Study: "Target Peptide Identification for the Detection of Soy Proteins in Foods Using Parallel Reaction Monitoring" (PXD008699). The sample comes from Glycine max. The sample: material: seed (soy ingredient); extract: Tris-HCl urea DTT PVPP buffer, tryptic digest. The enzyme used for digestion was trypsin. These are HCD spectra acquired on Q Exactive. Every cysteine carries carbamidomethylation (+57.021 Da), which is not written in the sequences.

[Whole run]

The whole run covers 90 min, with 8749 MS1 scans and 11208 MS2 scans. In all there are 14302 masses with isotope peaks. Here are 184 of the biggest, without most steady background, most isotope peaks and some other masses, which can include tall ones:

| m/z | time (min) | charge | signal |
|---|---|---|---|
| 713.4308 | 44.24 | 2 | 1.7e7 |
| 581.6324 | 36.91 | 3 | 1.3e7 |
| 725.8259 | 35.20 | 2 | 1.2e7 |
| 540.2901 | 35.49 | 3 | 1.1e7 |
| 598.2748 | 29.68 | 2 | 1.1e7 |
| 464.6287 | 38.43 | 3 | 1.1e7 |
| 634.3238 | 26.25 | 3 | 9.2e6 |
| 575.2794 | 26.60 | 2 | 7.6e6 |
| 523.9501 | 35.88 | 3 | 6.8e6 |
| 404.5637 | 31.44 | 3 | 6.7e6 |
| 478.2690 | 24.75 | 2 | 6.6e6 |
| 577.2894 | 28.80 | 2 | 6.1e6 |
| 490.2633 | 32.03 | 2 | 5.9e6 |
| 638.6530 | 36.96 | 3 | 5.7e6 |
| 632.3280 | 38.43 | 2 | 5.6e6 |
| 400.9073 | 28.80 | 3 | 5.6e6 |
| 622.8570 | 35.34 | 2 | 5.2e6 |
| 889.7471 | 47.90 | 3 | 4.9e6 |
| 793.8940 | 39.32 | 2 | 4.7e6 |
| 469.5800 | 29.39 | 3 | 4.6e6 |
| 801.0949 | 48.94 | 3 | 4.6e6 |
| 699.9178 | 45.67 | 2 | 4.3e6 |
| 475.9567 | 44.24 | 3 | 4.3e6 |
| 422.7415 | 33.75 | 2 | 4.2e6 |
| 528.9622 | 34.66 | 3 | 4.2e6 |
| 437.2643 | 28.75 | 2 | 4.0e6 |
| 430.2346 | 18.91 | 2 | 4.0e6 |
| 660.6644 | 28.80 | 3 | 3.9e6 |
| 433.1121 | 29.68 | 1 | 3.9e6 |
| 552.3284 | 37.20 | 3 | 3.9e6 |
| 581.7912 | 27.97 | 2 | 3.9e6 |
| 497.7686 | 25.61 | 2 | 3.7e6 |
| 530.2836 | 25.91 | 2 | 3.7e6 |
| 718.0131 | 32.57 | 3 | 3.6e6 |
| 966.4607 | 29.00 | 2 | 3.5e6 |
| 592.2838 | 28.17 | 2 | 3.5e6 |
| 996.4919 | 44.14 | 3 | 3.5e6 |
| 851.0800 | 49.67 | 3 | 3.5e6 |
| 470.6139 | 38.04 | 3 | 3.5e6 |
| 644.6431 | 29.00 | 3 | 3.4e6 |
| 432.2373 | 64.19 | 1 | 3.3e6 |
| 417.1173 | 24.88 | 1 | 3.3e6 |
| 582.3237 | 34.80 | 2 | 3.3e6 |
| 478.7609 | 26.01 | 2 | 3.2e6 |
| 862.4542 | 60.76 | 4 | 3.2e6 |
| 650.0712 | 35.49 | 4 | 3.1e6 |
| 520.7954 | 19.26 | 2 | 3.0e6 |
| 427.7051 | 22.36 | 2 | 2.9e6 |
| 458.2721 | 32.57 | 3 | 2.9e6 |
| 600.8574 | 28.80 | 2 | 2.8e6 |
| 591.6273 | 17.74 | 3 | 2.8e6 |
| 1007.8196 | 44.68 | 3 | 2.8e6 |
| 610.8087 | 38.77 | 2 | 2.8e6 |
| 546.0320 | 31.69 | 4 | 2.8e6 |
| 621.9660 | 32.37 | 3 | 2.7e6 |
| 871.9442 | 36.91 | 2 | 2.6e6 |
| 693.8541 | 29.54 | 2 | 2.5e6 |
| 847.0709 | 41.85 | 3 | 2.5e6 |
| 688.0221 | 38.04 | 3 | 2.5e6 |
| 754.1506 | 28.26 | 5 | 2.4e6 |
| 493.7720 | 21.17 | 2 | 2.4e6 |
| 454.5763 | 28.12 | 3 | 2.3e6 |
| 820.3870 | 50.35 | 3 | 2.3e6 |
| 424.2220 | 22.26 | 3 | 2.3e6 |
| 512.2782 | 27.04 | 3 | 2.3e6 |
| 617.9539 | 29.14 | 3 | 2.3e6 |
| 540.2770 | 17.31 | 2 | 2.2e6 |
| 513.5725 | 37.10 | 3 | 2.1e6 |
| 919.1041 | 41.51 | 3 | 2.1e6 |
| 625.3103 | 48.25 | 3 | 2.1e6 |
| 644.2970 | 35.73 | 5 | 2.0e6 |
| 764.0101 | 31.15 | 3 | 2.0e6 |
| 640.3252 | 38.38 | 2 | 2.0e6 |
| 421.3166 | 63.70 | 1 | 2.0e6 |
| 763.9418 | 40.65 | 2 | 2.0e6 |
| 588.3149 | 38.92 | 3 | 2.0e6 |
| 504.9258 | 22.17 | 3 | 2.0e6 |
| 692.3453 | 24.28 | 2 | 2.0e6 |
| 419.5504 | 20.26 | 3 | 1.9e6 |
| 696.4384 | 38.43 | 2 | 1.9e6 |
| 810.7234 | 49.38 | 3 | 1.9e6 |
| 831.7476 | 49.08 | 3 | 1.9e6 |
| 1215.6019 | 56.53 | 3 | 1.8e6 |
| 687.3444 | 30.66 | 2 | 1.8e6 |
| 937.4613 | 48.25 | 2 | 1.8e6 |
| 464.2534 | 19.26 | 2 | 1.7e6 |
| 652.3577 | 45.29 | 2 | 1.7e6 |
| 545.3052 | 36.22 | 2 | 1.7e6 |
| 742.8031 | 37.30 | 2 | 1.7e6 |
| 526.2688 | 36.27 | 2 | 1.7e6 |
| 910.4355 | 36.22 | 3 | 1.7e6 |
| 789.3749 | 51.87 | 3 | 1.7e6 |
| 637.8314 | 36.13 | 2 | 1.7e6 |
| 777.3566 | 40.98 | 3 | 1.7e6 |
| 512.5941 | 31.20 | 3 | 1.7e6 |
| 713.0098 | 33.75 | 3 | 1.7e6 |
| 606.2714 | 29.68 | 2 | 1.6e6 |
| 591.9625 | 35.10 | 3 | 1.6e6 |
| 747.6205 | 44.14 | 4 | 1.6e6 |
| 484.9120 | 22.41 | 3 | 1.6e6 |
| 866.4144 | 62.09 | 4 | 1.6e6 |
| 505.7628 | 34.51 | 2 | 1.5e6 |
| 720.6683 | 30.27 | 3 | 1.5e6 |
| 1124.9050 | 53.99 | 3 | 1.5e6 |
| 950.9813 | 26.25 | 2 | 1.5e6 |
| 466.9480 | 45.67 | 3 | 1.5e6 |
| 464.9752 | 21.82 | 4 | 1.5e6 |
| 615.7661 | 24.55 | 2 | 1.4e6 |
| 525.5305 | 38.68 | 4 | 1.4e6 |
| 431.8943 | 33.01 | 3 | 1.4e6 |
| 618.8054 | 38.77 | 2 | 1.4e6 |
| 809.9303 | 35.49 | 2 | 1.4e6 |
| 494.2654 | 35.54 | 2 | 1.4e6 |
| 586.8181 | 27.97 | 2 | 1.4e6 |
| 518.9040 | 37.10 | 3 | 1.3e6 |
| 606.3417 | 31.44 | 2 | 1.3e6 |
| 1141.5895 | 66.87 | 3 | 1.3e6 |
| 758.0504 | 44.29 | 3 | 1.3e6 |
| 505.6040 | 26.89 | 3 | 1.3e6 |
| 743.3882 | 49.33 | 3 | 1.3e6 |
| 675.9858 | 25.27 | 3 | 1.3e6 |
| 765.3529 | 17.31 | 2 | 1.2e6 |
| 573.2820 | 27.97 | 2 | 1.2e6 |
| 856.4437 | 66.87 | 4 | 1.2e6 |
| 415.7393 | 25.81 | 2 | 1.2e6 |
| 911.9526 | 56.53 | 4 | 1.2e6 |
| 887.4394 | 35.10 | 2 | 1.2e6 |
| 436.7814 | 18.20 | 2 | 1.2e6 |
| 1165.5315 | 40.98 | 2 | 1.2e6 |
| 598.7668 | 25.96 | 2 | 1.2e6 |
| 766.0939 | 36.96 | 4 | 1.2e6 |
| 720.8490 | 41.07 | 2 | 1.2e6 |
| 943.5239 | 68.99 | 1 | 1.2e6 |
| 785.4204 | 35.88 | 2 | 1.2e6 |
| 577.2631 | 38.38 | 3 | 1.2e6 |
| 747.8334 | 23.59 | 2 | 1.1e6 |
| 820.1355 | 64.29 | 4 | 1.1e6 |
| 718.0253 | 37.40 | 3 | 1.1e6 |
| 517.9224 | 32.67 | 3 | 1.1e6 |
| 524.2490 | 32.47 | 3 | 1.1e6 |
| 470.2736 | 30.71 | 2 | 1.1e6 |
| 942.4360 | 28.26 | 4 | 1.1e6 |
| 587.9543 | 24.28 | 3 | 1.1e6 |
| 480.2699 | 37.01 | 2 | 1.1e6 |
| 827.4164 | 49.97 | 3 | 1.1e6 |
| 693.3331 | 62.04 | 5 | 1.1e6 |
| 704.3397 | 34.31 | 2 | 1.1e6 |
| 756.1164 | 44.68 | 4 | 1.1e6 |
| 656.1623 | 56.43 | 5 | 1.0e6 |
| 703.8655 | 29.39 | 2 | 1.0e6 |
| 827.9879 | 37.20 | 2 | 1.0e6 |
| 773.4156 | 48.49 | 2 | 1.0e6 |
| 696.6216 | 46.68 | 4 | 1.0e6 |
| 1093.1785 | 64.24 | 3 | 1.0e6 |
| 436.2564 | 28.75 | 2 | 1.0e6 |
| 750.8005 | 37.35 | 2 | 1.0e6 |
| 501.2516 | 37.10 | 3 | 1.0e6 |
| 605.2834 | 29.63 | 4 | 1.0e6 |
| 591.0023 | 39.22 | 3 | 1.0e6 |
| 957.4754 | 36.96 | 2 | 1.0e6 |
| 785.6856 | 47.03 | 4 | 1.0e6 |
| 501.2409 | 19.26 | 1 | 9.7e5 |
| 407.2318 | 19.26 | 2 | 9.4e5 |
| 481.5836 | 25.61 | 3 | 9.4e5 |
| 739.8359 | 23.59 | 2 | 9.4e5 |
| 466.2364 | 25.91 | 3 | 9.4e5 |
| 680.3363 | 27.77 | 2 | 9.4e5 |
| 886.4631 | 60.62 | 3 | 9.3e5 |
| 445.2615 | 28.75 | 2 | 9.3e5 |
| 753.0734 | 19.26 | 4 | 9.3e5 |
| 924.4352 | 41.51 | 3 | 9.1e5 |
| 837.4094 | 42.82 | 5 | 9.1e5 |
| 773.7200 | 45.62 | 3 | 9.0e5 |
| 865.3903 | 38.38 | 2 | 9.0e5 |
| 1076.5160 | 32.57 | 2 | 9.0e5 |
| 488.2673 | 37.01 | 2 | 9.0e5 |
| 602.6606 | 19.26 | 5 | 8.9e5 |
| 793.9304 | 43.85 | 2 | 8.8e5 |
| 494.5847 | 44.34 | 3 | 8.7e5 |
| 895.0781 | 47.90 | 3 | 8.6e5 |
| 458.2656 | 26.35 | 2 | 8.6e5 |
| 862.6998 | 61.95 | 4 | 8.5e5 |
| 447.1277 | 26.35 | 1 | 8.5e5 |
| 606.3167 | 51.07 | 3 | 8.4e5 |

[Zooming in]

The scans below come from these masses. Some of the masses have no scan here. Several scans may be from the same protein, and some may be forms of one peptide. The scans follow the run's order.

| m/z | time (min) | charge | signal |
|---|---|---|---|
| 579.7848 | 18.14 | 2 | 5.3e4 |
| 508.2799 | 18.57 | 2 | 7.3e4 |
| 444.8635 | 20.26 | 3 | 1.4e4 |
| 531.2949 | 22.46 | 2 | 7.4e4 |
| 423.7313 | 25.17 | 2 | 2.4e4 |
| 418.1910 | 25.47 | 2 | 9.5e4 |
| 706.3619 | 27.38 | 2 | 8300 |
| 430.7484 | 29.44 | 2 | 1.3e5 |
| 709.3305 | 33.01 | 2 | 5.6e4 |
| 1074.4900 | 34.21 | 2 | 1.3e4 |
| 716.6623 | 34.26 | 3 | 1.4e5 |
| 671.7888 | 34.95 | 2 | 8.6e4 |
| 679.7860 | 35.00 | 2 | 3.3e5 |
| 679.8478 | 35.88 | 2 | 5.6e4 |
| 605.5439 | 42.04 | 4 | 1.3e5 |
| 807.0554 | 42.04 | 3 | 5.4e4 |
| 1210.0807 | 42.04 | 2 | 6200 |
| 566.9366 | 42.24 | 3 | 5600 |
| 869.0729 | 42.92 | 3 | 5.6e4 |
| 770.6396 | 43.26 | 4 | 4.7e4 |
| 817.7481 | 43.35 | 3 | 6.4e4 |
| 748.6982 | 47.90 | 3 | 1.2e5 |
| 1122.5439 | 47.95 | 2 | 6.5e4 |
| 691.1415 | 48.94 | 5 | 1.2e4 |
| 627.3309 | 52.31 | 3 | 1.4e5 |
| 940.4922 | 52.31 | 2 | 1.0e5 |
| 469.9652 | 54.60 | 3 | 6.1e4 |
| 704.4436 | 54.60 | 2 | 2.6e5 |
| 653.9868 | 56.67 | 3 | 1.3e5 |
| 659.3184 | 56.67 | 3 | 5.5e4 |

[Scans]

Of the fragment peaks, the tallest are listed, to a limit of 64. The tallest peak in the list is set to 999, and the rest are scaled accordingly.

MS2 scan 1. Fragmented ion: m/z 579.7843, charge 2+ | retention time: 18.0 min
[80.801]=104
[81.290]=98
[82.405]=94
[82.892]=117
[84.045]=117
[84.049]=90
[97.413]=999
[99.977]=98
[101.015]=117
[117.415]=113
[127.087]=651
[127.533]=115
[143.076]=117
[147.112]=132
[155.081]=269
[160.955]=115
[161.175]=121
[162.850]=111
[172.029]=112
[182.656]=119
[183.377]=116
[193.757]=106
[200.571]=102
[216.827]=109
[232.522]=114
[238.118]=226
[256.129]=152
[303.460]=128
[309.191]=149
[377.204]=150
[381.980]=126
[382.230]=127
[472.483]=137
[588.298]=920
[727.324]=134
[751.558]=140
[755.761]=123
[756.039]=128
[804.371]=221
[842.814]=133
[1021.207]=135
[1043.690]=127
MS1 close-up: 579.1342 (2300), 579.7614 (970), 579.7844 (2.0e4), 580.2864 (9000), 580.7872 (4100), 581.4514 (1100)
Sequence: GPTVTDPNTEK [confident]
Explained peaks: Imm-E-18 = 84.045, a2 = 127.087, y1 = 147.112, b2 = 155.081, b3-18 = 238.118, b3 = 256.129, y3 = 377.204, y5 = 588.298, y7 = 804.371

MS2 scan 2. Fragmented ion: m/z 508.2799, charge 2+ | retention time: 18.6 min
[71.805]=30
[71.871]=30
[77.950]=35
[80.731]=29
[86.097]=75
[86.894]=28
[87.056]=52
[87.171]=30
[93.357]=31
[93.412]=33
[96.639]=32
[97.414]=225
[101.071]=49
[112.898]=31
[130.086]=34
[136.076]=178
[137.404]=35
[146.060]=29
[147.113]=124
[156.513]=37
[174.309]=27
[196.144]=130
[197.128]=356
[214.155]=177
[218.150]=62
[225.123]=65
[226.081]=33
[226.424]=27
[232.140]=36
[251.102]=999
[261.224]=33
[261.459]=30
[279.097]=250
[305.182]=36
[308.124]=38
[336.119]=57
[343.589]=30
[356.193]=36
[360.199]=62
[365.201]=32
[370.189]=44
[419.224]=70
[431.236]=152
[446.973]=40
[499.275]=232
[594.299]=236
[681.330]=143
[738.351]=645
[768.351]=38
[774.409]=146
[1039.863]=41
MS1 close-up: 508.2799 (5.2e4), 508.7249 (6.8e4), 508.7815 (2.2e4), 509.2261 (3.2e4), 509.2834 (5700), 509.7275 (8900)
Sequence: QINQLNSAK [confident]
Explained peaks: Imm-L/I = 86.097, Imm-N = 87.056, a1 = 101.071, y1-17 = 130.086, y1 = 147.113, a2 = 214.155, y2 = 218.150, b2-17 = 225.123, y3 = 305.182, b3 = 356.193, y4 = 419.224, prec-18^2 = 499.275, y7 = 774.409
Likely co-fragmented peptide: DYGSYAQGR [z=2] - y2 = 232.140, b2 = 279.097, b3 = 336.119, y3 = 360.199, y4 = 431.236, y5 = 594.299, y6 = 681.330, y7 = 738.351

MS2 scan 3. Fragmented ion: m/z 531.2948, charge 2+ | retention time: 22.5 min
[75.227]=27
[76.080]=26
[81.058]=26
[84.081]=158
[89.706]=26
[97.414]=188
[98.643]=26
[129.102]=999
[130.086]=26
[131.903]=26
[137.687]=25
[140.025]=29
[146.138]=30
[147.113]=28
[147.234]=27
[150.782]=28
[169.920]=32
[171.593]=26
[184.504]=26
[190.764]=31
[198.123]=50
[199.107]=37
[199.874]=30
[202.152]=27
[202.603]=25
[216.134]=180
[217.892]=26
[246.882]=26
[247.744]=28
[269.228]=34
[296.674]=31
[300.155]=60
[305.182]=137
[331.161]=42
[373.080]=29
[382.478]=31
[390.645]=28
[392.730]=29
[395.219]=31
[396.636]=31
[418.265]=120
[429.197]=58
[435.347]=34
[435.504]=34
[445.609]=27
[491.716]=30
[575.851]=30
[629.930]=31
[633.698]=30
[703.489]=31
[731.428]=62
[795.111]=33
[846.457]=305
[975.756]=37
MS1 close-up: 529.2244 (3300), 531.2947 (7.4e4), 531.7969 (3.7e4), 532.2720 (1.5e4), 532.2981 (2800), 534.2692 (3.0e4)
Sequence: SKDALEIGTK [confident]
Explained peaks: Imm-K-17 = 84.081, y1-18 = 129.102, y1-17 = 130.086, y1 = 147.113, b2-18 = 198.123, b2-17 = 199.107, b2 = 216.134, internal DAL = 300.155, y3 = 305.182, b3 = 331.161, y4 = 418.265, internal DALE = 429.197, y7 = 731.428, y8 = 846.457

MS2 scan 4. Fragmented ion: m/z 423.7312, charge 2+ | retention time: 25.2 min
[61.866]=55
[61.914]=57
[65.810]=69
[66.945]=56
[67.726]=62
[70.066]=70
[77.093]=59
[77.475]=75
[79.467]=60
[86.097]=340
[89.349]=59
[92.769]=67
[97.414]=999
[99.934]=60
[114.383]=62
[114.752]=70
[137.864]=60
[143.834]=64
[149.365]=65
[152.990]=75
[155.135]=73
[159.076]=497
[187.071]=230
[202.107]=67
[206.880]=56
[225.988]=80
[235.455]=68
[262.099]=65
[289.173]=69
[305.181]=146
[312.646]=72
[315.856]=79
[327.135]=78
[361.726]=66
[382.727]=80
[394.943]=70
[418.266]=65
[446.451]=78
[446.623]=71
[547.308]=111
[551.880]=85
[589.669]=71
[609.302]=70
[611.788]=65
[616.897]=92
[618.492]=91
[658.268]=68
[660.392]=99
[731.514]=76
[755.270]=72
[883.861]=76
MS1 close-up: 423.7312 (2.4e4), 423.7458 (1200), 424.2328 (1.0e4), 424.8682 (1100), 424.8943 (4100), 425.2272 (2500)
Sequence: DALEIGTK [confident]
Explained peaks: Imm-L/I = 86.097, a2 = 159.076, b2 = 187.071, y3 = 305.181, y4 = 418.266, y5 = 547.308, y6 = 660.392

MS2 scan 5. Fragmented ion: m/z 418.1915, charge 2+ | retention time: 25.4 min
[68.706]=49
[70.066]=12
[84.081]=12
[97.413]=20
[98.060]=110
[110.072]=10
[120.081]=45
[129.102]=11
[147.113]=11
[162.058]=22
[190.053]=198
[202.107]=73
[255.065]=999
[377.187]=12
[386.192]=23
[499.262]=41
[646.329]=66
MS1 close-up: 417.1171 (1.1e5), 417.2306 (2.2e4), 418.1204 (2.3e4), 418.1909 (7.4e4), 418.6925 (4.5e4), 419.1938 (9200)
Sequence: [Acetyl]-M[Oxidation]FSAGHK [confident]
Explained peaks: Imm-K-17 = 84.081, Imm-H = 110.072, Imm-F = 120.081, y1-18 = 129.102, y1 = 147.113, a1 = 162.058, b1 = 190.053, prec-64^2 = 386.192, y5 = 499.262, y6 = 646.329

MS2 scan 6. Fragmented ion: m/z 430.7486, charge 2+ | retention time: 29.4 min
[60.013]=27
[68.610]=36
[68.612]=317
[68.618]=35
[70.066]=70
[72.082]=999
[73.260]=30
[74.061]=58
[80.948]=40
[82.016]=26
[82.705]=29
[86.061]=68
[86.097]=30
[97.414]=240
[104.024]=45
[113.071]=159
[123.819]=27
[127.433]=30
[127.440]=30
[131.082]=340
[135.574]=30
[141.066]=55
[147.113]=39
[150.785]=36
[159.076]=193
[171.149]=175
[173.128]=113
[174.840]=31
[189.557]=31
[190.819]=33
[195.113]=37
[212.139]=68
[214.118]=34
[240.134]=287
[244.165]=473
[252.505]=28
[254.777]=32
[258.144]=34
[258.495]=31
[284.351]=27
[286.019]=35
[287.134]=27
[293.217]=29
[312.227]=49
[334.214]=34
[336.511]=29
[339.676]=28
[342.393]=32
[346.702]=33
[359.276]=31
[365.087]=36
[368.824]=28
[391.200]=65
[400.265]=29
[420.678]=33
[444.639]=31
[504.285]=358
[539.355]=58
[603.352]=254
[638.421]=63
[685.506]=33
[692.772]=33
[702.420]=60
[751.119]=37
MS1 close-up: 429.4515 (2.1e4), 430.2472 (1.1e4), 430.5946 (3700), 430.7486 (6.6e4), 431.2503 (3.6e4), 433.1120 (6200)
Sequence: GTVVLM[Oxidation]PK [confident]
Explained peaks: Imm-P = 70.066, Imm-V = 72.082, Imm-T = 74.061, Imm-L/I = 86.097, a2 = 131.082, b2-18 = 141.066, y1 = 147.113, b2 = 159.076, b3-18 = 240.134, y2 = 244.165, b3 = 258.144, internal VVL = 312.227, y3 = 391.200, y4 = 504.285, y5-64 = 539.355, y5 = 603.352, y6-64 = 638.421, y6 = 702.420

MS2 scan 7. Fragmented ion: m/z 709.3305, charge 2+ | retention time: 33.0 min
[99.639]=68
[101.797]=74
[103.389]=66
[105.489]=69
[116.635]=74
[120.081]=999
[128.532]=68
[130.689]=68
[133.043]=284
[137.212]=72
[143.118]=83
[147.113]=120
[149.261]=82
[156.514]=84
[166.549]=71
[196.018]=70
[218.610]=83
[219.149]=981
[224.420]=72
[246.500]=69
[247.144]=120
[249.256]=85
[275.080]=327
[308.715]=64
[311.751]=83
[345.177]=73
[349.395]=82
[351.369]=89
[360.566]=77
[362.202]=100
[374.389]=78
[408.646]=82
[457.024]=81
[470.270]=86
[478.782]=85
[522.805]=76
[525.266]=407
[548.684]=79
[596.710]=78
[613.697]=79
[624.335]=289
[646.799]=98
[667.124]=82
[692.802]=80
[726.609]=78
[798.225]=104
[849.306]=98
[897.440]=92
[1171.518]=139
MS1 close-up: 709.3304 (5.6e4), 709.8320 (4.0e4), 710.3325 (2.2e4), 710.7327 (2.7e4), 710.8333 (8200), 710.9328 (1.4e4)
Sequence: FVCNSWVYNTK [confident]
Explained peaks: Imm-F = 120.081, Imm-C(cam) = 133.043, y1 = 147.113, a2 = 219.149, b2 = 247.144, internal CN = 275.080, y3-17 = 345.177, y3 = 362.202, y4 = 525.266, y5 = 624.335, y7 = 897.440, y9 = 1171.518

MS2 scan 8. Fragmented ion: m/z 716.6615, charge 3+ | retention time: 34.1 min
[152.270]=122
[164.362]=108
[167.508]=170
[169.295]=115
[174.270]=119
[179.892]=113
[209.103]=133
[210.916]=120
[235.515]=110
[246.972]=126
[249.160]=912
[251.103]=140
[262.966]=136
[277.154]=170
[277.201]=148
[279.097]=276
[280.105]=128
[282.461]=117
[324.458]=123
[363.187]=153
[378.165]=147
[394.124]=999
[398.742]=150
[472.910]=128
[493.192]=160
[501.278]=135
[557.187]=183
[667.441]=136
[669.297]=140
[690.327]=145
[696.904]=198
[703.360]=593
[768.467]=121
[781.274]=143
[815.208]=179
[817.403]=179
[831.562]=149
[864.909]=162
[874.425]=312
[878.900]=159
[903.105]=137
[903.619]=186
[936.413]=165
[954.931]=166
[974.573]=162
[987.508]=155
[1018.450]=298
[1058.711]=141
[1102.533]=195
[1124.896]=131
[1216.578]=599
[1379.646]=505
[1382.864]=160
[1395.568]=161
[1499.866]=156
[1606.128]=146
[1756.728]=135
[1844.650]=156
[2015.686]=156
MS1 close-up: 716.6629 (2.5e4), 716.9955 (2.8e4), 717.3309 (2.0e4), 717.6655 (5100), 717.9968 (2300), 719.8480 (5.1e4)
Sequence: IYDYDVYNDLGNPDKSEK [confident]
Explained peaks: a2 = 249.160, b2 = 277.154, y3 = 363.187, internal YDV = 378.165, internal DYD = 394.124, internal DYDV = 493.192, internal YDYD = 557.187, y12^2 = 690.327, y6 = 703.360, y7 = 817.403, y8 = 874.425, y15^2 = 878.900, y16^2 = 936.413, y9 = 987.508, y10 = 1102.533, y11 = 1216.578, y12 = 1379.646

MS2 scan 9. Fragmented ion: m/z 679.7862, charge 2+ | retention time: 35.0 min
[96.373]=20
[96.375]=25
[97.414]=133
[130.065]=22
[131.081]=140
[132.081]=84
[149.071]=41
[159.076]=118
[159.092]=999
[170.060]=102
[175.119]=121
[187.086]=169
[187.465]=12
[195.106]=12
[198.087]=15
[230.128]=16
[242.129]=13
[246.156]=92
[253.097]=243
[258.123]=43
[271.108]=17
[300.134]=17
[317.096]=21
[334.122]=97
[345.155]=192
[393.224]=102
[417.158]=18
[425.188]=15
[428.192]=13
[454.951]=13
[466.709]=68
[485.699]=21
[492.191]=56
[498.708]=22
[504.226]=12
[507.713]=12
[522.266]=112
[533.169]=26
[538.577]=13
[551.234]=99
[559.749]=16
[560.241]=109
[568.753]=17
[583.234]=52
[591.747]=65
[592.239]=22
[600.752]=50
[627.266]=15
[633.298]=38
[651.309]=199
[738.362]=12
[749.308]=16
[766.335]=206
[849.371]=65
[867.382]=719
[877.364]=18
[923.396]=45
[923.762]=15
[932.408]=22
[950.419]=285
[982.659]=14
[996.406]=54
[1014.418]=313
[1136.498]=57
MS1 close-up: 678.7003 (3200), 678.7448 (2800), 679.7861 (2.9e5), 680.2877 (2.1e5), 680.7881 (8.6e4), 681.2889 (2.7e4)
Sequence: SAWM[Oxidation]TDEEFAR [confident]
Explained peaks: a2 = 131.081, b2 = 159.076, Imm-W = 159.092, y1 = 175.119, internal AW-28 = 230.128, y2 = 246.156, internal AW = 258.123, internal WM[Oxidation] = 334.122, b3 = 345.155, y3 = 393.224, y7-18^2 = 425.188, b4-64 = 428.192, b4 = 492.191, y8-18^2 = 498.708, y8^2 = 507.713, y4 = 522.266, y9-64^2 = 568.753, y9-18^2 = 591.747, y9-17^2 = 592.239, y9^2 = 600.752, y10-18^2 = 627.266, y5-18 = 633.298, y5 = 651.309, y6-17 = 749.308, y6 = 766.335, y7-18 = 849.371, y7 = 867.382, y8-64 = 950.419, y8-18 = 996.406, y8 = 1014.418, y9-64 = 1136.498

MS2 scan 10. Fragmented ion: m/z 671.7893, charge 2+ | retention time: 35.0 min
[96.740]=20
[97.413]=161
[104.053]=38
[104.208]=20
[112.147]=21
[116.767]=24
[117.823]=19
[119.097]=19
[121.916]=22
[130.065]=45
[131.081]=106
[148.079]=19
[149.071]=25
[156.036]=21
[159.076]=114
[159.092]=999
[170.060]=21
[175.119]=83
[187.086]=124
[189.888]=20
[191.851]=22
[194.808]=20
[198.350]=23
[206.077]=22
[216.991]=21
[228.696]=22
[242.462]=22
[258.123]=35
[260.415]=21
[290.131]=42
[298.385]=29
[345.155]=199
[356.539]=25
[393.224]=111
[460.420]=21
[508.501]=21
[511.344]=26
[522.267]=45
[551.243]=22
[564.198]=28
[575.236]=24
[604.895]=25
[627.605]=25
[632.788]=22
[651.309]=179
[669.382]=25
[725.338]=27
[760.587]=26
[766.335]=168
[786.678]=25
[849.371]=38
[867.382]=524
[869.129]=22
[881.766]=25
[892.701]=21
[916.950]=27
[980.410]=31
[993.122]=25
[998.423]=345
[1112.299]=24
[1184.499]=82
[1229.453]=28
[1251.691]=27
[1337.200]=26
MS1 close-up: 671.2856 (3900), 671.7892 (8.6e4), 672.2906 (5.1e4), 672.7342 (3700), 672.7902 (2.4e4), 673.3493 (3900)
Against scan 9, this peptide measures about 15.99 Da lighter. Recurring here: scan 9's b2, b3, y1, y3, y4, y5, y6 and y7. Moved by the same mass: scan 9's y8 to 998.423.
Sequence: SAWMTDEEFAR [confident]
Explained peaks: Imm-M = 104.053, a2 = 131.081, b2 = 159.076, Imm-W = 159.092, y1 = 175.119, internal AW = 258.123, b3 = 345.155, y3 = 393.224, y4 = 522.267, y5 = 651.309, y6 = 766.335, y7-18 = 849.371, y7 = 867.382, y8-18 = 980.410, y8 = 998.423, y9 = 1184.499

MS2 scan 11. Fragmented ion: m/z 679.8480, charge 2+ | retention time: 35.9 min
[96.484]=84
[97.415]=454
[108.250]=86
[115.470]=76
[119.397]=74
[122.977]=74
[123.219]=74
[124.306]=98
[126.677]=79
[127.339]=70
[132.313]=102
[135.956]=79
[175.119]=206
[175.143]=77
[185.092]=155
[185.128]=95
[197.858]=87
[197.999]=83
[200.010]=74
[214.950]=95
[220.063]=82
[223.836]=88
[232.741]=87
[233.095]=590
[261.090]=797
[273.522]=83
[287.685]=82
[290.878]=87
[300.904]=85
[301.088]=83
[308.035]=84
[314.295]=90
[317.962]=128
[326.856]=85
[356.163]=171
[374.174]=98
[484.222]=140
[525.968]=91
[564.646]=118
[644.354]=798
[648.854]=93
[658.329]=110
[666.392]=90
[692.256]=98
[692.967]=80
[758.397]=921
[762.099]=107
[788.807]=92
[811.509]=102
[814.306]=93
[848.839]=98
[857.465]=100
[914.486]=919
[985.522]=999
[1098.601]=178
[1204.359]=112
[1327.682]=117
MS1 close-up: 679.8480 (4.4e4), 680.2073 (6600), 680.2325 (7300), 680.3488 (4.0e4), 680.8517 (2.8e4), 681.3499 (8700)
Sequence: EMIAGVNPCVIR [confident]
Explained peaks: y1 = 175.119, internal IA = 185.128, a2 = 233.095, b2 = 261.090, b3-18 = 356.163, b3 = 374.174, b5-18 = 484.222, y5 = 644.354, y6 = 758.397, y7 = 857.465, y8 = 914.486, y9 = 985.522, y10 = 1098.601

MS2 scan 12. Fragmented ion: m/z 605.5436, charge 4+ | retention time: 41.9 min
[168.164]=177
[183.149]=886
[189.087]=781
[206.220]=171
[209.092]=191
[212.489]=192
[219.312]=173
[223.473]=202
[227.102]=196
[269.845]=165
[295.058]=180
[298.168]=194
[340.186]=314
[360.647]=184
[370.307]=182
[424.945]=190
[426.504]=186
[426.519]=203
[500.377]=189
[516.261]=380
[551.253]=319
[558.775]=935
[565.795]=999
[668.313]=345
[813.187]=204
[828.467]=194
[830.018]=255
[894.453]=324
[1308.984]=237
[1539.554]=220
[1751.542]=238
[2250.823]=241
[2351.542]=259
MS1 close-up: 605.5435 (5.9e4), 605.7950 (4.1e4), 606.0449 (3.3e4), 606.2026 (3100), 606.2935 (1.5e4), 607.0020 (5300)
Sequence: STPIEFHSFQDVHDLYEGGIK [tentative]
Explained peaks: b2 = 189.087, internal PIE = 340.186, y9^2 = 516.261, y10^2 = 565.795, y8 = 894.453

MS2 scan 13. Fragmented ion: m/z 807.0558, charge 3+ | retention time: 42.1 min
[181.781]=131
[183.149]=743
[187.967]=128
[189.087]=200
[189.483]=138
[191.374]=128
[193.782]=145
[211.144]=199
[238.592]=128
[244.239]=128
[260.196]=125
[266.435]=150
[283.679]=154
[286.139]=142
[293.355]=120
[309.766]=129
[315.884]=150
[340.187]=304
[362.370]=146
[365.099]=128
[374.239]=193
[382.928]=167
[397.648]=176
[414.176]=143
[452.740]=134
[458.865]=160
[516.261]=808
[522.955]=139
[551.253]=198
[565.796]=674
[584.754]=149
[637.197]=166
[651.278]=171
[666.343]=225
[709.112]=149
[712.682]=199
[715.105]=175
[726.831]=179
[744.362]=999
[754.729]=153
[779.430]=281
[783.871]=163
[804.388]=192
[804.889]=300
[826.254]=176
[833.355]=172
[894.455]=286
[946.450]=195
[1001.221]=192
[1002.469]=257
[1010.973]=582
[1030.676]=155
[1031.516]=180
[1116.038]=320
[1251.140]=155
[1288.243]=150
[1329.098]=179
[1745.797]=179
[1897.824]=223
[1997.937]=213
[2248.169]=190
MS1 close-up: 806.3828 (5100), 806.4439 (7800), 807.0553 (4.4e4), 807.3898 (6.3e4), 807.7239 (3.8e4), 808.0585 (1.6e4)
Sequence: STPIEFHSFQDVHDLYEGGIK [confident]
Explained peaks: b2 = 189.087, y2 = 260.196, b3 = 286.139, internal PIE = 340.187, y4 = 374.239, internal EFH = 414.176, y9^2 = 516.261, y10^2 = 565.796, y6 = 666.343, y19^3 = 744.362, y7 = 779.430, y14^2 = 804.388, y14^2 13C = 804.889, y8 = 894.455, y16^2 = 946.450, y17^2 = 1010.973, y9 = 1031.516, y19^2 = 1116.038

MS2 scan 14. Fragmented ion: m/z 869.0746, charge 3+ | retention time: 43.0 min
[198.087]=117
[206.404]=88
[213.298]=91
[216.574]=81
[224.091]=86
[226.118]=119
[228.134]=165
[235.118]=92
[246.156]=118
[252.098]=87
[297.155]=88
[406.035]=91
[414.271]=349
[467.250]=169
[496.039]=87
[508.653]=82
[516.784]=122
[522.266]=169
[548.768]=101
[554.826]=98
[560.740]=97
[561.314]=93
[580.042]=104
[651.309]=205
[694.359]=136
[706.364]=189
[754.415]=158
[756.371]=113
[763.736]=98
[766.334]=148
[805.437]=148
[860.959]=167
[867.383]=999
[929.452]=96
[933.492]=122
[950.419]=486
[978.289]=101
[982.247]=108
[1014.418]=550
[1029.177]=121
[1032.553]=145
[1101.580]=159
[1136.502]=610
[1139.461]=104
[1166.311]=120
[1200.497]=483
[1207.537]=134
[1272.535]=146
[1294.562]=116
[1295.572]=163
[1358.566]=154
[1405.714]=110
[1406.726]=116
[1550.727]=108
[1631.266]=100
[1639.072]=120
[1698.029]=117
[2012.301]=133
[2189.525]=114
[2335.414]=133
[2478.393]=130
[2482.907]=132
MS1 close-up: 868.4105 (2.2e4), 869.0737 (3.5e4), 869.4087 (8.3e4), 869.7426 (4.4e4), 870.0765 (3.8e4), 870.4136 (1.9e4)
Relative to scan 9, this peptide measures about 1246.64 Da heavier. Shared peaks include scan 9's y2, y4, y5, y6, y7 and y8. Shifted by that mass: that scan's b2 to 1405.714 (b13 here).
Sequence: FPQPHVVQVSQSAWM[Oxidation]TDEEFAR [confident]
Explained peaks: internal PQ = 226.118, internal VQ = 228.134, internal PH = 235.118, y2 = 246.156, b8^2 = 467.250, b9^2 = 516.784, y4 = 522.266, internal PHVVQ = 561.314, y5 = 651.309, b13-18^2 = 694.359, b6 = 706.364, y6 = 766.334, b7 = 805.437, y7 = 867.383, b8 = 933.492, y8-64 = 950.419, y8 = 1014.418, b9 = 1032.553, b10-18 = 1101.580, y9-64 = 1136.502, y9 = 1200.497, b21-17^2 = 1207.537, y11-64 = 1294.562, y11-64 13C = 1295.572, y11 = 1358.566, b13 = 1405.714, b13 13C = 1406.726

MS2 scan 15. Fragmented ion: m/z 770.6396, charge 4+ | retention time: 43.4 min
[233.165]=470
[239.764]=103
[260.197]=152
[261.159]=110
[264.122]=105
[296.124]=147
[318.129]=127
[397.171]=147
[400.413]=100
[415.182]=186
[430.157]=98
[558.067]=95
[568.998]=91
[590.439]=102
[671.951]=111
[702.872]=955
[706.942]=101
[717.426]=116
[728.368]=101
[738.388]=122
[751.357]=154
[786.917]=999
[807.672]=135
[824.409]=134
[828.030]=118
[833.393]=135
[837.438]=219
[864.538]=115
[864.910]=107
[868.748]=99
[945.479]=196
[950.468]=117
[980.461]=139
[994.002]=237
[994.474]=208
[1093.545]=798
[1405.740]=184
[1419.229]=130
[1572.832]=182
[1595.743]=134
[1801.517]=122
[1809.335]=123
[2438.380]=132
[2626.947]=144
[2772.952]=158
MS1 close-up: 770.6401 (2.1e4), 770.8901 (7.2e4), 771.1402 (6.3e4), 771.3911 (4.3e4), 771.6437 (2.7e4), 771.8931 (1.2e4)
Sequence: IFFANHTYVPSETPAPLVEYREEELK [fairly confident]
Explained peaks: a2 = 233.165, y2 = 260.197, b2 = 261.159, internal SET = 318.129, internal PSET = 415.182, y11^2 = 702.872, y12^2 = 738.388, y13^2 = 786.917, y14^2 = 837.438, y16^2 = 945.479, y17^2 = 994.002, b8 = 994.474, b9 = 1093.545, y13 = 1572.832

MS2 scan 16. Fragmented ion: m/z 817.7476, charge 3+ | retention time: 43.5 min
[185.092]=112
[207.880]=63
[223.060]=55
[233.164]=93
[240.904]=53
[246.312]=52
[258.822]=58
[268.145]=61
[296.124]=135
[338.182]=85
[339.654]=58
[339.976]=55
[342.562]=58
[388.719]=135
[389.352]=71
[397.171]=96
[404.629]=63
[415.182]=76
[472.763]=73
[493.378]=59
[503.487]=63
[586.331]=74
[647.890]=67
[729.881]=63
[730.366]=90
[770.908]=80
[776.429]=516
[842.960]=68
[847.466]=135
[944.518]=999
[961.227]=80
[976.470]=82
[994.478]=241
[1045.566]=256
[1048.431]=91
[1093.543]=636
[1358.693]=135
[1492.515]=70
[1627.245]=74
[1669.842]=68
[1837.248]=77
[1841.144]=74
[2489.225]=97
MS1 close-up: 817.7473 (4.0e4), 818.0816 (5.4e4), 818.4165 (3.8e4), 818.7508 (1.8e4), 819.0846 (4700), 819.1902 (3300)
Compared with scan 15, the neutral mass is about 628.31 Da lighter. The peaks in common include that scan's b8 and b9. Shifted by that mass, divided by the ion's charge: scan 15's y11^2 to 388.719 (y6^2 here), y13 to 944.518 (y8 here), y13^2 to 472.763 (y8^2 here).
Sequence: IFFANHTYVPSETPAPLVEYR [fairly confident]
Explained peaks: internal PS = 185.092, a2 = 233.164, y2 = 338.182, y6^2 = 388.719, internal PSET = 415.182, y8^2 = 472.763, b6 = 730.366, y6 = 776.429, y7 = 847.466, y8 = 944.518, b8-18 = 976.470, b8 = 994.478, y9 = 1045.566, b9 = 1093.543, y12 = 1358.693

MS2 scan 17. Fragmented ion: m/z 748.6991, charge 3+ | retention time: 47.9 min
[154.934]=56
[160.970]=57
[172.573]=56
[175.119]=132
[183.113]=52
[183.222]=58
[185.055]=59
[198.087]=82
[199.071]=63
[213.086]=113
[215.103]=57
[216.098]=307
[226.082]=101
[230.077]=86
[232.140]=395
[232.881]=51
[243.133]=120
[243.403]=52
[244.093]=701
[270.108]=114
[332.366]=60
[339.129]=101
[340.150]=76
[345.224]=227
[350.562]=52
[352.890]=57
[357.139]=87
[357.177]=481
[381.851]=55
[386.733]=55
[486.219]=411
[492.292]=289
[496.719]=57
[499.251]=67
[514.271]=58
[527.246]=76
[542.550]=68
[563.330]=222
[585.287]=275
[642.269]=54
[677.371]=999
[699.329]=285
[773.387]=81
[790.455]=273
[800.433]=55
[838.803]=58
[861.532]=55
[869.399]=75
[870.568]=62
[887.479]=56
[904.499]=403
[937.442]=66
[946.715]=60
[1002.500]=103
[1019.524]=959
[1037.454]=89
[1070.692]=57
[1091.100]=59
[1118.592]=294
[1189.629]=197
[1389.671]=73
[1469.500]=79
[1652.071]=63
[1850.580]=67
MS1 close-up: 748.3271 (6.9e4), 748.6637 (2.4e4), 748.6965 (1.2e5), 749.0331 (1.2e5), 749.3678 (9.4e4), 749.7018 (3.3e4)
Sequence: NELEVNPDGSAVDNLNAFLGR [confident]
Explained peaks: y1 = 175.119, internal PD = 213.086, internal VD = 215.103, a2 = 216.098, b2-18 = 226.082, internal DN = 230.077, y2 = 232.140, internal EL = 243.133, b2 = 244.093, internal PDG = 270.108, b3-17 = 340.150, y3 = 345.224, internal PDGS = 357.139, b3 = 357.177, b4 = 486.219, y4 = 492.292, internal PDGSAV = 527.246, y5 = 563.330, b5 = 585.287, y6 = 677.371, b6 = 699.329, y15^2 = 773.387, y7 = 790.455, y8-17 = 887.479, y8 = 904.499, y9-17 = 1002.500, y9 = 1019.524, b10-18 = 1037.454, y10 = 1118.592, y11 = 1189.629

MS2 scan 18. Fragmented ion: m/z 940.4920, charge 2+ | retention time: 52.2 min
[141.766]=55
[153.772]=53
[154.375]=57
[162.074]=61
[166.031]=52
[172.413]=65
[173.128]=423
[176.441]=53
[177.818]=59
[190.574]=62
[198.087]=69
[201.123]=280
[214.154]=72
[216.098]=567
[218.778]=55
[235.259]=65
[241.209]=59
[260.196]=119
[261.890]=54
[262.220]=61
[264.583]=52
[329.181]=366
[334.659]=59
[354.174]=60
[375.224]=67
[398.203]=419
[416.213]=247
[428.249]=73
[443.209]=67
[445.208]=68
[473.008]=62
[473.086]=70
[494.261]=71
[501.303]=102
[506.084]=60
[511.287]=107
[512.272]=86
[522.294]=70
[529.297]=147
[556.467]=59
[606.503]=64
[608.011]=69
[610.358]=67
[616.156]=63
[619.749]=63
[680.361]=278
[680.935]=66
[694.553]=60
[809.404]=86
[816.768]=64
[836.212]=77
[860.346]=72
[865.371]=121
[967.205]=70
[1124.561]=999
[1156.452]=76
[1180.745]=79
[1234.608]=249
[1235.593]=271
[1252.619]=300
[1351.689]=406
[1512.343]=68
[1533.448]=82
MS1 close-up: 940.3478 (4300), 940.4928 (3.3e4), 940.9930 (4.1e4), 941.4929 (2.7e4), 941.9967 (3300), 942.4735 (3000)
Sequence: SLSQIVQPAFESAFDLK [confident]
Explained peaks: a2 = 173.128, internal SQ-18 = 198.087, b2 = 201.123, internal SQ = 216.098, y2 = 260.196, internal LSQ = 329.181, y3 = 375.224, b4-18 = 398.203, b4 = 416.213, internal SQIV = 428.249, internal PAFE = 445.208, a5 = 501.303, b5-18 = 511.287, b5-17 = 512.272, y4 = 522.294, b5 = 529.297, b6-18 = 610.358, y6 = 680.361, y7 = 809.404, y10 = 1124.561, y11-18 = 1234.608, y11-17 = 1235.593, y11 = 1252.619, y12 = 1351.689

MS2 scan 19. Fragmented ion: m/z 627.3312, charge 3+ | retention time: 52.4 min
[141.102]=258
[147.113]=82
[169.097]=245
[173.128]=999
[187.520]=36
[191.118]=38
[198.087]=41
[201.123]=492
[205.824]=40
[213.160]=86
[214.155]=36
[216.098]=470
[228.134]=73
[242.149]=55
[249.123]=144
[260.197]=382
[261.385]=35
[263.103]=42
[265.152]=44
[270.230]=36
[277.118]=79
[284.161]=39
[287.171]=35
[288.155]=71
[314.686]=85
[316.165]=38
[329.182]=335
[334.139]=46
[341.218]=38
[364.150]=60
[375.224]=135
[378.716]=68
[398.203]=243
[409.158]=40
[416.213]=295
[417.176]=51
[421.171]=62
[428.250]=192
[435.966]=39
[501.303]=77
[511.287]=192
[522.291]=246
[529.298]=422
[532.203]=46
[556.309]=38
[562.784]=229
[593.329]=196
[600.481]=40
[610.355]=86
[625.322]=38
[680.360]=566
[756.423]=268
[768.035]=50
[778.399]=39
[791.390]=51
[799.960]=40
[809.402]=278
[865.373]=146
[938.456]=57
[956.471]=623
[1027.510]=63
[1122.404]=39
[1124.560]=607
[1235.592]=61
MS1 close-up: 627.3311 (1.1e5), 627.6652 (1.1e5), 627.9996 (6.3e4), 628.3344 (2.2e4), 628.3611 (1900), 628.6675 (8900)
Same neutral mass as scan 18, in a different charge state and at about the same time. The peaks in common include that scan's b4, b5, y2, y3, y4, y6, y7 and y10.
Sequence: SLSQIVQPAFESAFDLK [confident]
Explained peaks: internal PA-28 = 141.102, y1 = 147.113, internal PA = 169.097, a2 = 173.128, internal SQ-18 = 198.087, b2 = 201.123, internal IV = 213.160, internal QI-28 = 214.155, internal SQ = 216.098, internal VQ = 228.134, internal QI = 242.149, internal FE-28 = 249.123, y2 = 260.197, internal FD = 263.103, internal FE = 277.118, b3 = 288.155, internal PAF = 316.165, internal LSQ = 329.182, internal AFD = 334.139, internal QIV = 341.218, internal FES = 364.150, y3 = 375.224, b4-18 = 398.203, b4 = 416.213, internal SAFD = 421.171, internal SQIV = 428.250, a5 = 501.303, b5-18 = 511.287, y4 = 522.291, b5 = 529.298, y10^2 = 562.784, y5 = 593.329, b6-18 = 610.355, y6 = 680.360, b7 = 756.423, y7-18 = 791.390, y7 = 809.402, y8-18 = 938.456, y8 = 956.471, y9 = 1027.510, y10 = 1124.560, y11-17 = 1235.592

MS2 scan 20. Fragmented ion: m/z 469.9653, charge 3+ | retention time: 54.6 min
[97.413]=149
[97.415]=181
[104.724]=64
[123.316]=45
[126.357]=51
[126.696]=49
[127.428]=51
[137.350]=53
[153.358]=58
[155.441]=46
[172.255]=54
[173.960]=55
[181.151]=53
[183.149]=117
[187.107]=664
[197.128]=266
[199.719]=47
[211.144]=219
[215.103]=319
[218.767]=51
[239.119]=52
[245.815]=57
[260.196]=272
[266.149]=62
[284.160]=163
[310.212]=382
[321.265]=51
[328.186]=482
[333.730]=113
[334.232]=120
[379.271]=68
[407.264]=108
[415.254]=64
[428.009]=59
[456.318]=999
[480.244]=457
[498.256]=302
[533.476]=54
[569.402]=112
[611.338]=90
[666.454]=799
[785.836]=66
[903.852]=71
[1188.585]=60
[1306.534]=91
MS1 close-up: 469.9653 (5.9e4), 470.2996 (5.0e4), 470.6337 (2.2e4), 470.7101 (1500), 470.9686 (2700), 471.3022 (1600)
Sequence: DVISTIIPLPVIK [confident]
Explained peaks: internal IP-28 = 183.149, a2 = 187.107, internal PV = 197.128, internal IP = 211.144, b2 = 215.103, y2 = 260.196, internal LPV = 310.212, b3 = 328.186, y6^2 = 333.730, internal PLPV = 407.264, internal ISTI = 415.254, y4 = 456.318, b5-18 = 498.256, y5 = 569.402, b6-18 = 611.338, y6 = 666.454

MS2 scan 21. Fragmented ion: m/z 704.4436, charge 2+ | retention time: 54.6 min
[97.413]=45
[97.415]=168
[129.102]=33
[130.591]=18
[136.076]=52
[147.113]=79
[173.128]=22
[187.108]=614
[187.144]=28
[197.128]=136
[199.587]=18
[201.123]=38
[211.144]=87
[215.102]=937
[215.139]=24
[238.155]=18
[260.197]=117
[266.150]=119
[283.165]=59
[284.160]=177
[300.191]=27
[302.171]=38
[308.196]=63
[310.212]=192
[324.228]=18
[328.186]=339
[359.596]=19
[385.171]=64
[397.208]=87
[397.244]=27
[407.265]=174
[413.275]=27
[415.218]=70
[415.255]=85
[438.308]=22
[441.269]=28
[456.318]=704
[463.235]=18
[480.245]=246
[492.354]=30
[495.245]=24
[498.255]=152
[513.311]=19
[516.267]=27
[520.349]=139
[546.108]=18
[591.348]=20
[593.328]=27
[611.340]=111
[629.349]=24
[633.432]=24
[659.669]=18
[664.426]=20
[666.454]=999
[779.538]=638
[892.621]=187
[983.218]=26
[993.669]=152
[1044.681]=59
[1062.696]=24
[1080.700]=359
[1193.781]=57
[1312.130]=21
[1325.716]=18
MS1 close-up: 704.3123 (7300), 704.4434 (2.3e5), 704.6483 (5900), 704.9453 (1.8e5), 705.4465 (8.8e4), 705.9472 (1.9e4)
Same neutral mass as scan 20, in a different charge state and at about the same time. Recurring here: that scan's b2, b3, y2, y4 and y6.
Sequence: DVISTIIPLPVIK [confident]
Explained peaks: y1-18 = 129.102, y1 = 147.113, internal IS-28 = 173.128, a2 = 187.108, internal TI-28 = 187.144, internal PV = 197.128, internal IS = 201.123, internal IP = 211.144, b2 = 215.102, internal TI = 215.139, y2 = 260.197, internal IST-18 = 284.160, a3 = 300.191, internal IST = 302.171, internal PLP = 308.196, internal LPV = 310.212, internal IIP = 324.228, b3 = 328.186, b4-18 = 397.208, internal PLPV = 407.265, b4 = 415.218, internal ISTI = 415.255, y4-18 = 438.308, y4 = 456.318, b5-18 = 498.255, b5 = 516.267, internal PLPVI = 520.349, b6-18 = 611.340, b6 = 629.349, y6 = 666.454, y7 = 779.538, y8 = 892.621, y9 = 993.669, y10-18 = 1062.696, y10 = 1080.700, y11 = 1193.781

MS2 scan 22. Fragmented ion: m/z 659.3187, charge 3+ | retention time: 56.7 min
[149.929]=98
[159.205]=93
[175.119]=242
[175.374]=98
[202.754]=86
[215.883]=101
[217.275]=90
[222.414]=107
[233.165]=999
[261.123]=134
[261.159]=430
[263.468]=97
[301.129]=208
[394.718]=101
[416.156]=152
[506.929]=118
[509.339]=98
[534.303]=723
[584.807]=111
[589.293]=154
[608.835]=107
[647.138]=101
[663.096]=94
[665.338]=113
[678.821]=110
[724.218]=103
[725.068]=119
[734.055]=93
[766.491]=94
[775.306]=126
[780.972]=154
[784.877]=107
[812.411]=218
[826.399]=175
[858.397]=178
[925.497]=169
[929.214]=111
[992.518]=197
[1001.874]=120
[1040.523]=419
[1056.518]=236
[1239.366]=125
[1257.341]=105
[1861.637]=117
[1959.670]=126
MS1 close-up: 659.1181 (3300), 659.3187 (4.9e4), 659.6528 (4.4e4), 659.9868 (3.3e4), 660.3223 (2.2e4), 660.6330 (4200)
Sequence: LFM[Oxidation]LDYHDIFMPYVR [confident]
Explained peaks: y1 = 175.119, a2 = 233.165, internal PY = 261.123, b2 = 261.159, internal YH = 301.129, internal DYH = 416.156, y4 = 534.303, y9^2 = 589.293, y5 = 665.338, y12^2 = 784.877, y6 = 812.411, y13-64^2 = 826.399, y13^2 = 858.397, y7 = 925.497, y8 = 1040.523

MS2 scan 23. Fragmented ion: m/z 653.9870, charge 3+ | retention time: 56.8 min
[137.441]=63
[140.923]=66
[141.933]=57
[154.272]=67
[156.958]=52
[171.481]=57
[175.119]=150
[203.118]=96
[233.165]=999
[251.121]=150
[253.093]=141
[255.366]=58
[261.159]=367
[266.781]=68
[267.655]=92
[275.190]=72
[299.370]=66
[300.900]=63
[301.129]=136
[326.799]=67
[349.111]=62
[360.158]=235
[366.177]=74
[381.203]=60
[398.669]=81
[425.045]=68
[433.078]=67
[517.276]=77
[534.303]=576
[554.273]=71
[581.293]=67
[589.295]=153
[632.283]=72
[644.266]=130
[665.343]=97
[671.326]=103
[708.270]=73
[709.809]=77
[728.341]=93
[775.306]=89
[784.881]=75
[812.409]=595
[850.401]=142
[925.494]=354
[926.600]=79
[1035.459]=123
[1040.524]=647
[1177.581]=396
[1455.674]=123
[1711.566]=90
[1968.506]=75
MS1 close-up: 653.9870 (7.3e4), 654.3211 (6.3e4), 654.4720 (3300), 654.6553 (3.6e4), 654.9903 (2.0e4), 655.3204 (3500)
Against scan 22, this peptide measures about 16.00 Da lighter. Recurring here: scan 22's y1, y4, y5, y6, y7, y8, y9^2 and y12^2. Moved by the same mass, divided by the ion's charge: scan 22's y13^2 to 850.401.
Sequence: LFMLDYHDIFMPYVR [confident]
Explained peaks: y1 = 175.119, a2 = 233.165, internal HD = 253.093, b2 = 261.159, y4^2 = 267.655, internal YH = 301.129, internal MLD = 360.158, internal HDI = 366.177, y4-17 = 517.276, y4 = 534.303, y9^2 = 589.295, y5 = 665.343, y11^2 = 728.341, y12^2 = 784.881, y6 = 812.409, y13^2 = 850.401, y7 = 925.494, b8 = 1035.459, y8 = 1040.524, y9 = 1177.581, y11 = 1455.674

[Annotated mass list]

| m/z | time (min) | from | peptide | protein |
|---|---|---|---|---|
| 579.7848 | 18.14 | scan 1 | GPTVTDPNTEK | LOX1.1 |
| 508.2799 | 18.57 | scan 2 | QINQLNSAK | LOX1.1 |
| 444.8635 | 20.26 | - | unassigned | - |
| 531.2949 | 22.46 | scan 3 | SKDALEIGTK | LOX1.1 |
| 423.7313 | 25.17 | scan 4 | DALEIGTK | LOX1.1 |
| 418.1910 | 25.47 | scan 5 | [Acetyl]-M[Oxidation]FSAGHK | LOX1.1 |
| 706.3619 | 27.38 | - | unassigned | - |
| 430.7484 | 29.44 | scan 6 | GTVVLM[Oxidation]PK | LOX1.1 (or a close relative) |
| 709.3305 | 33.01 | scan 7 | FVCNSWVYNTK | LOX1.1 (or a close relative) |
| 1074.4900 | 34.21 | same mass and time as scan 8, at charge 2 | IYDYDVYNDLGNPDKSEK | LOX1.1 |
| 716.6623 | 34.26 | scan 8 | IYDYDVYNDLGNPDKSEK | LOX1.1 |
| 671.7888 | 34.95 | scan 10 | SAWMTDEEFAR | LOX1.1 (or a close relative) |
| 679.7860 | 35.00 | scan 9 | SAWM[Oxidation]TDEEFAR | LOX1.1 (or a close relative) |
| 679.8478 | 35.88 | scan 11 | EMIAGVNPCVIR | LOX1.1 |
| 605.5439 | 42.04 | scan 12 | STPIEFHSFQDVHDLYEGGIK (uncertain) | LOX1.1, if the peptide is right |
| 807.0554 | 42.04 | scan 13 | STPIEFHSFQDVHDLYEGGIK | LOX1.1 |
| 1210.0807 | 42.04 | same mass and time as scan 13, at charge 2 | STPIEFHSFQDVHDLYEGGIK | LOX1.1 |
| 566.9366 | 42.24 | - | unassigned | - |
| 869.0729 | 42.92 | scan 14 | FPQPHVVQVSQSAWM[Oxidation]TDEEFAR | LOX1.1 |
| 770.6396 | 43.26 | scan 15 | IFFANHTYVPSETPAPLVEYREEELK | a variant or close relative of LOX1.1 |
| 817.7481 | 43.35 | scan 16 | IFFANHTYVPSETPAPLVEYR | a variant or close relative of LOX1.1 |
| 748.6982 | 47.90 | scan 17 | NELEVNPDGSAVDNLNAFLGR | LOX1.1 |
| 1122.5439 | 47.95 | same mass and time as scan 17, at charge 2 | NELEVNPDGSAVDNLNAFLGR | LOX1.1 |
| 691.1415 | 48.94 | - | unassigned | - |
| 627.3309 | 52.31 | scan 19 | SLSQIVQPAFESAFDLK | LOX1.1 |
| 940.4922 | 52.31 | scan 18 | SLSQIVQPAFESAFDLK | LOX1.1 |
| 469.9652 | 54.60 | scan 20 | DVISTIIPLPVIK | LOX1.1 |
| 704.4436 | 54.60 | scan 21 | DVISTIIPLPVIK | LOX1.1 |
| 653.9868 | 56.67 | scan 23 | LFMLDYHDIFMPYVR | LOX1.1 |
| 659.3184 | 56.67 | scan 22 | LFM[Oxidation]LDYHDIFMPYVR | LOX1.1 |

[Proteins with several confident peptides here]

- Scans 1, 2, 3, 4, 5, 6, 7, 8, 9, 10, 11, 13, 14, 15, 16, 17, 18, 19, 20, 21, 22 and 23: 18 peptides of Seed linoleate 13S-lipoxygenase-1 (LOX1.1, P08170) or of its close relatives. Scan 12 may belong here too.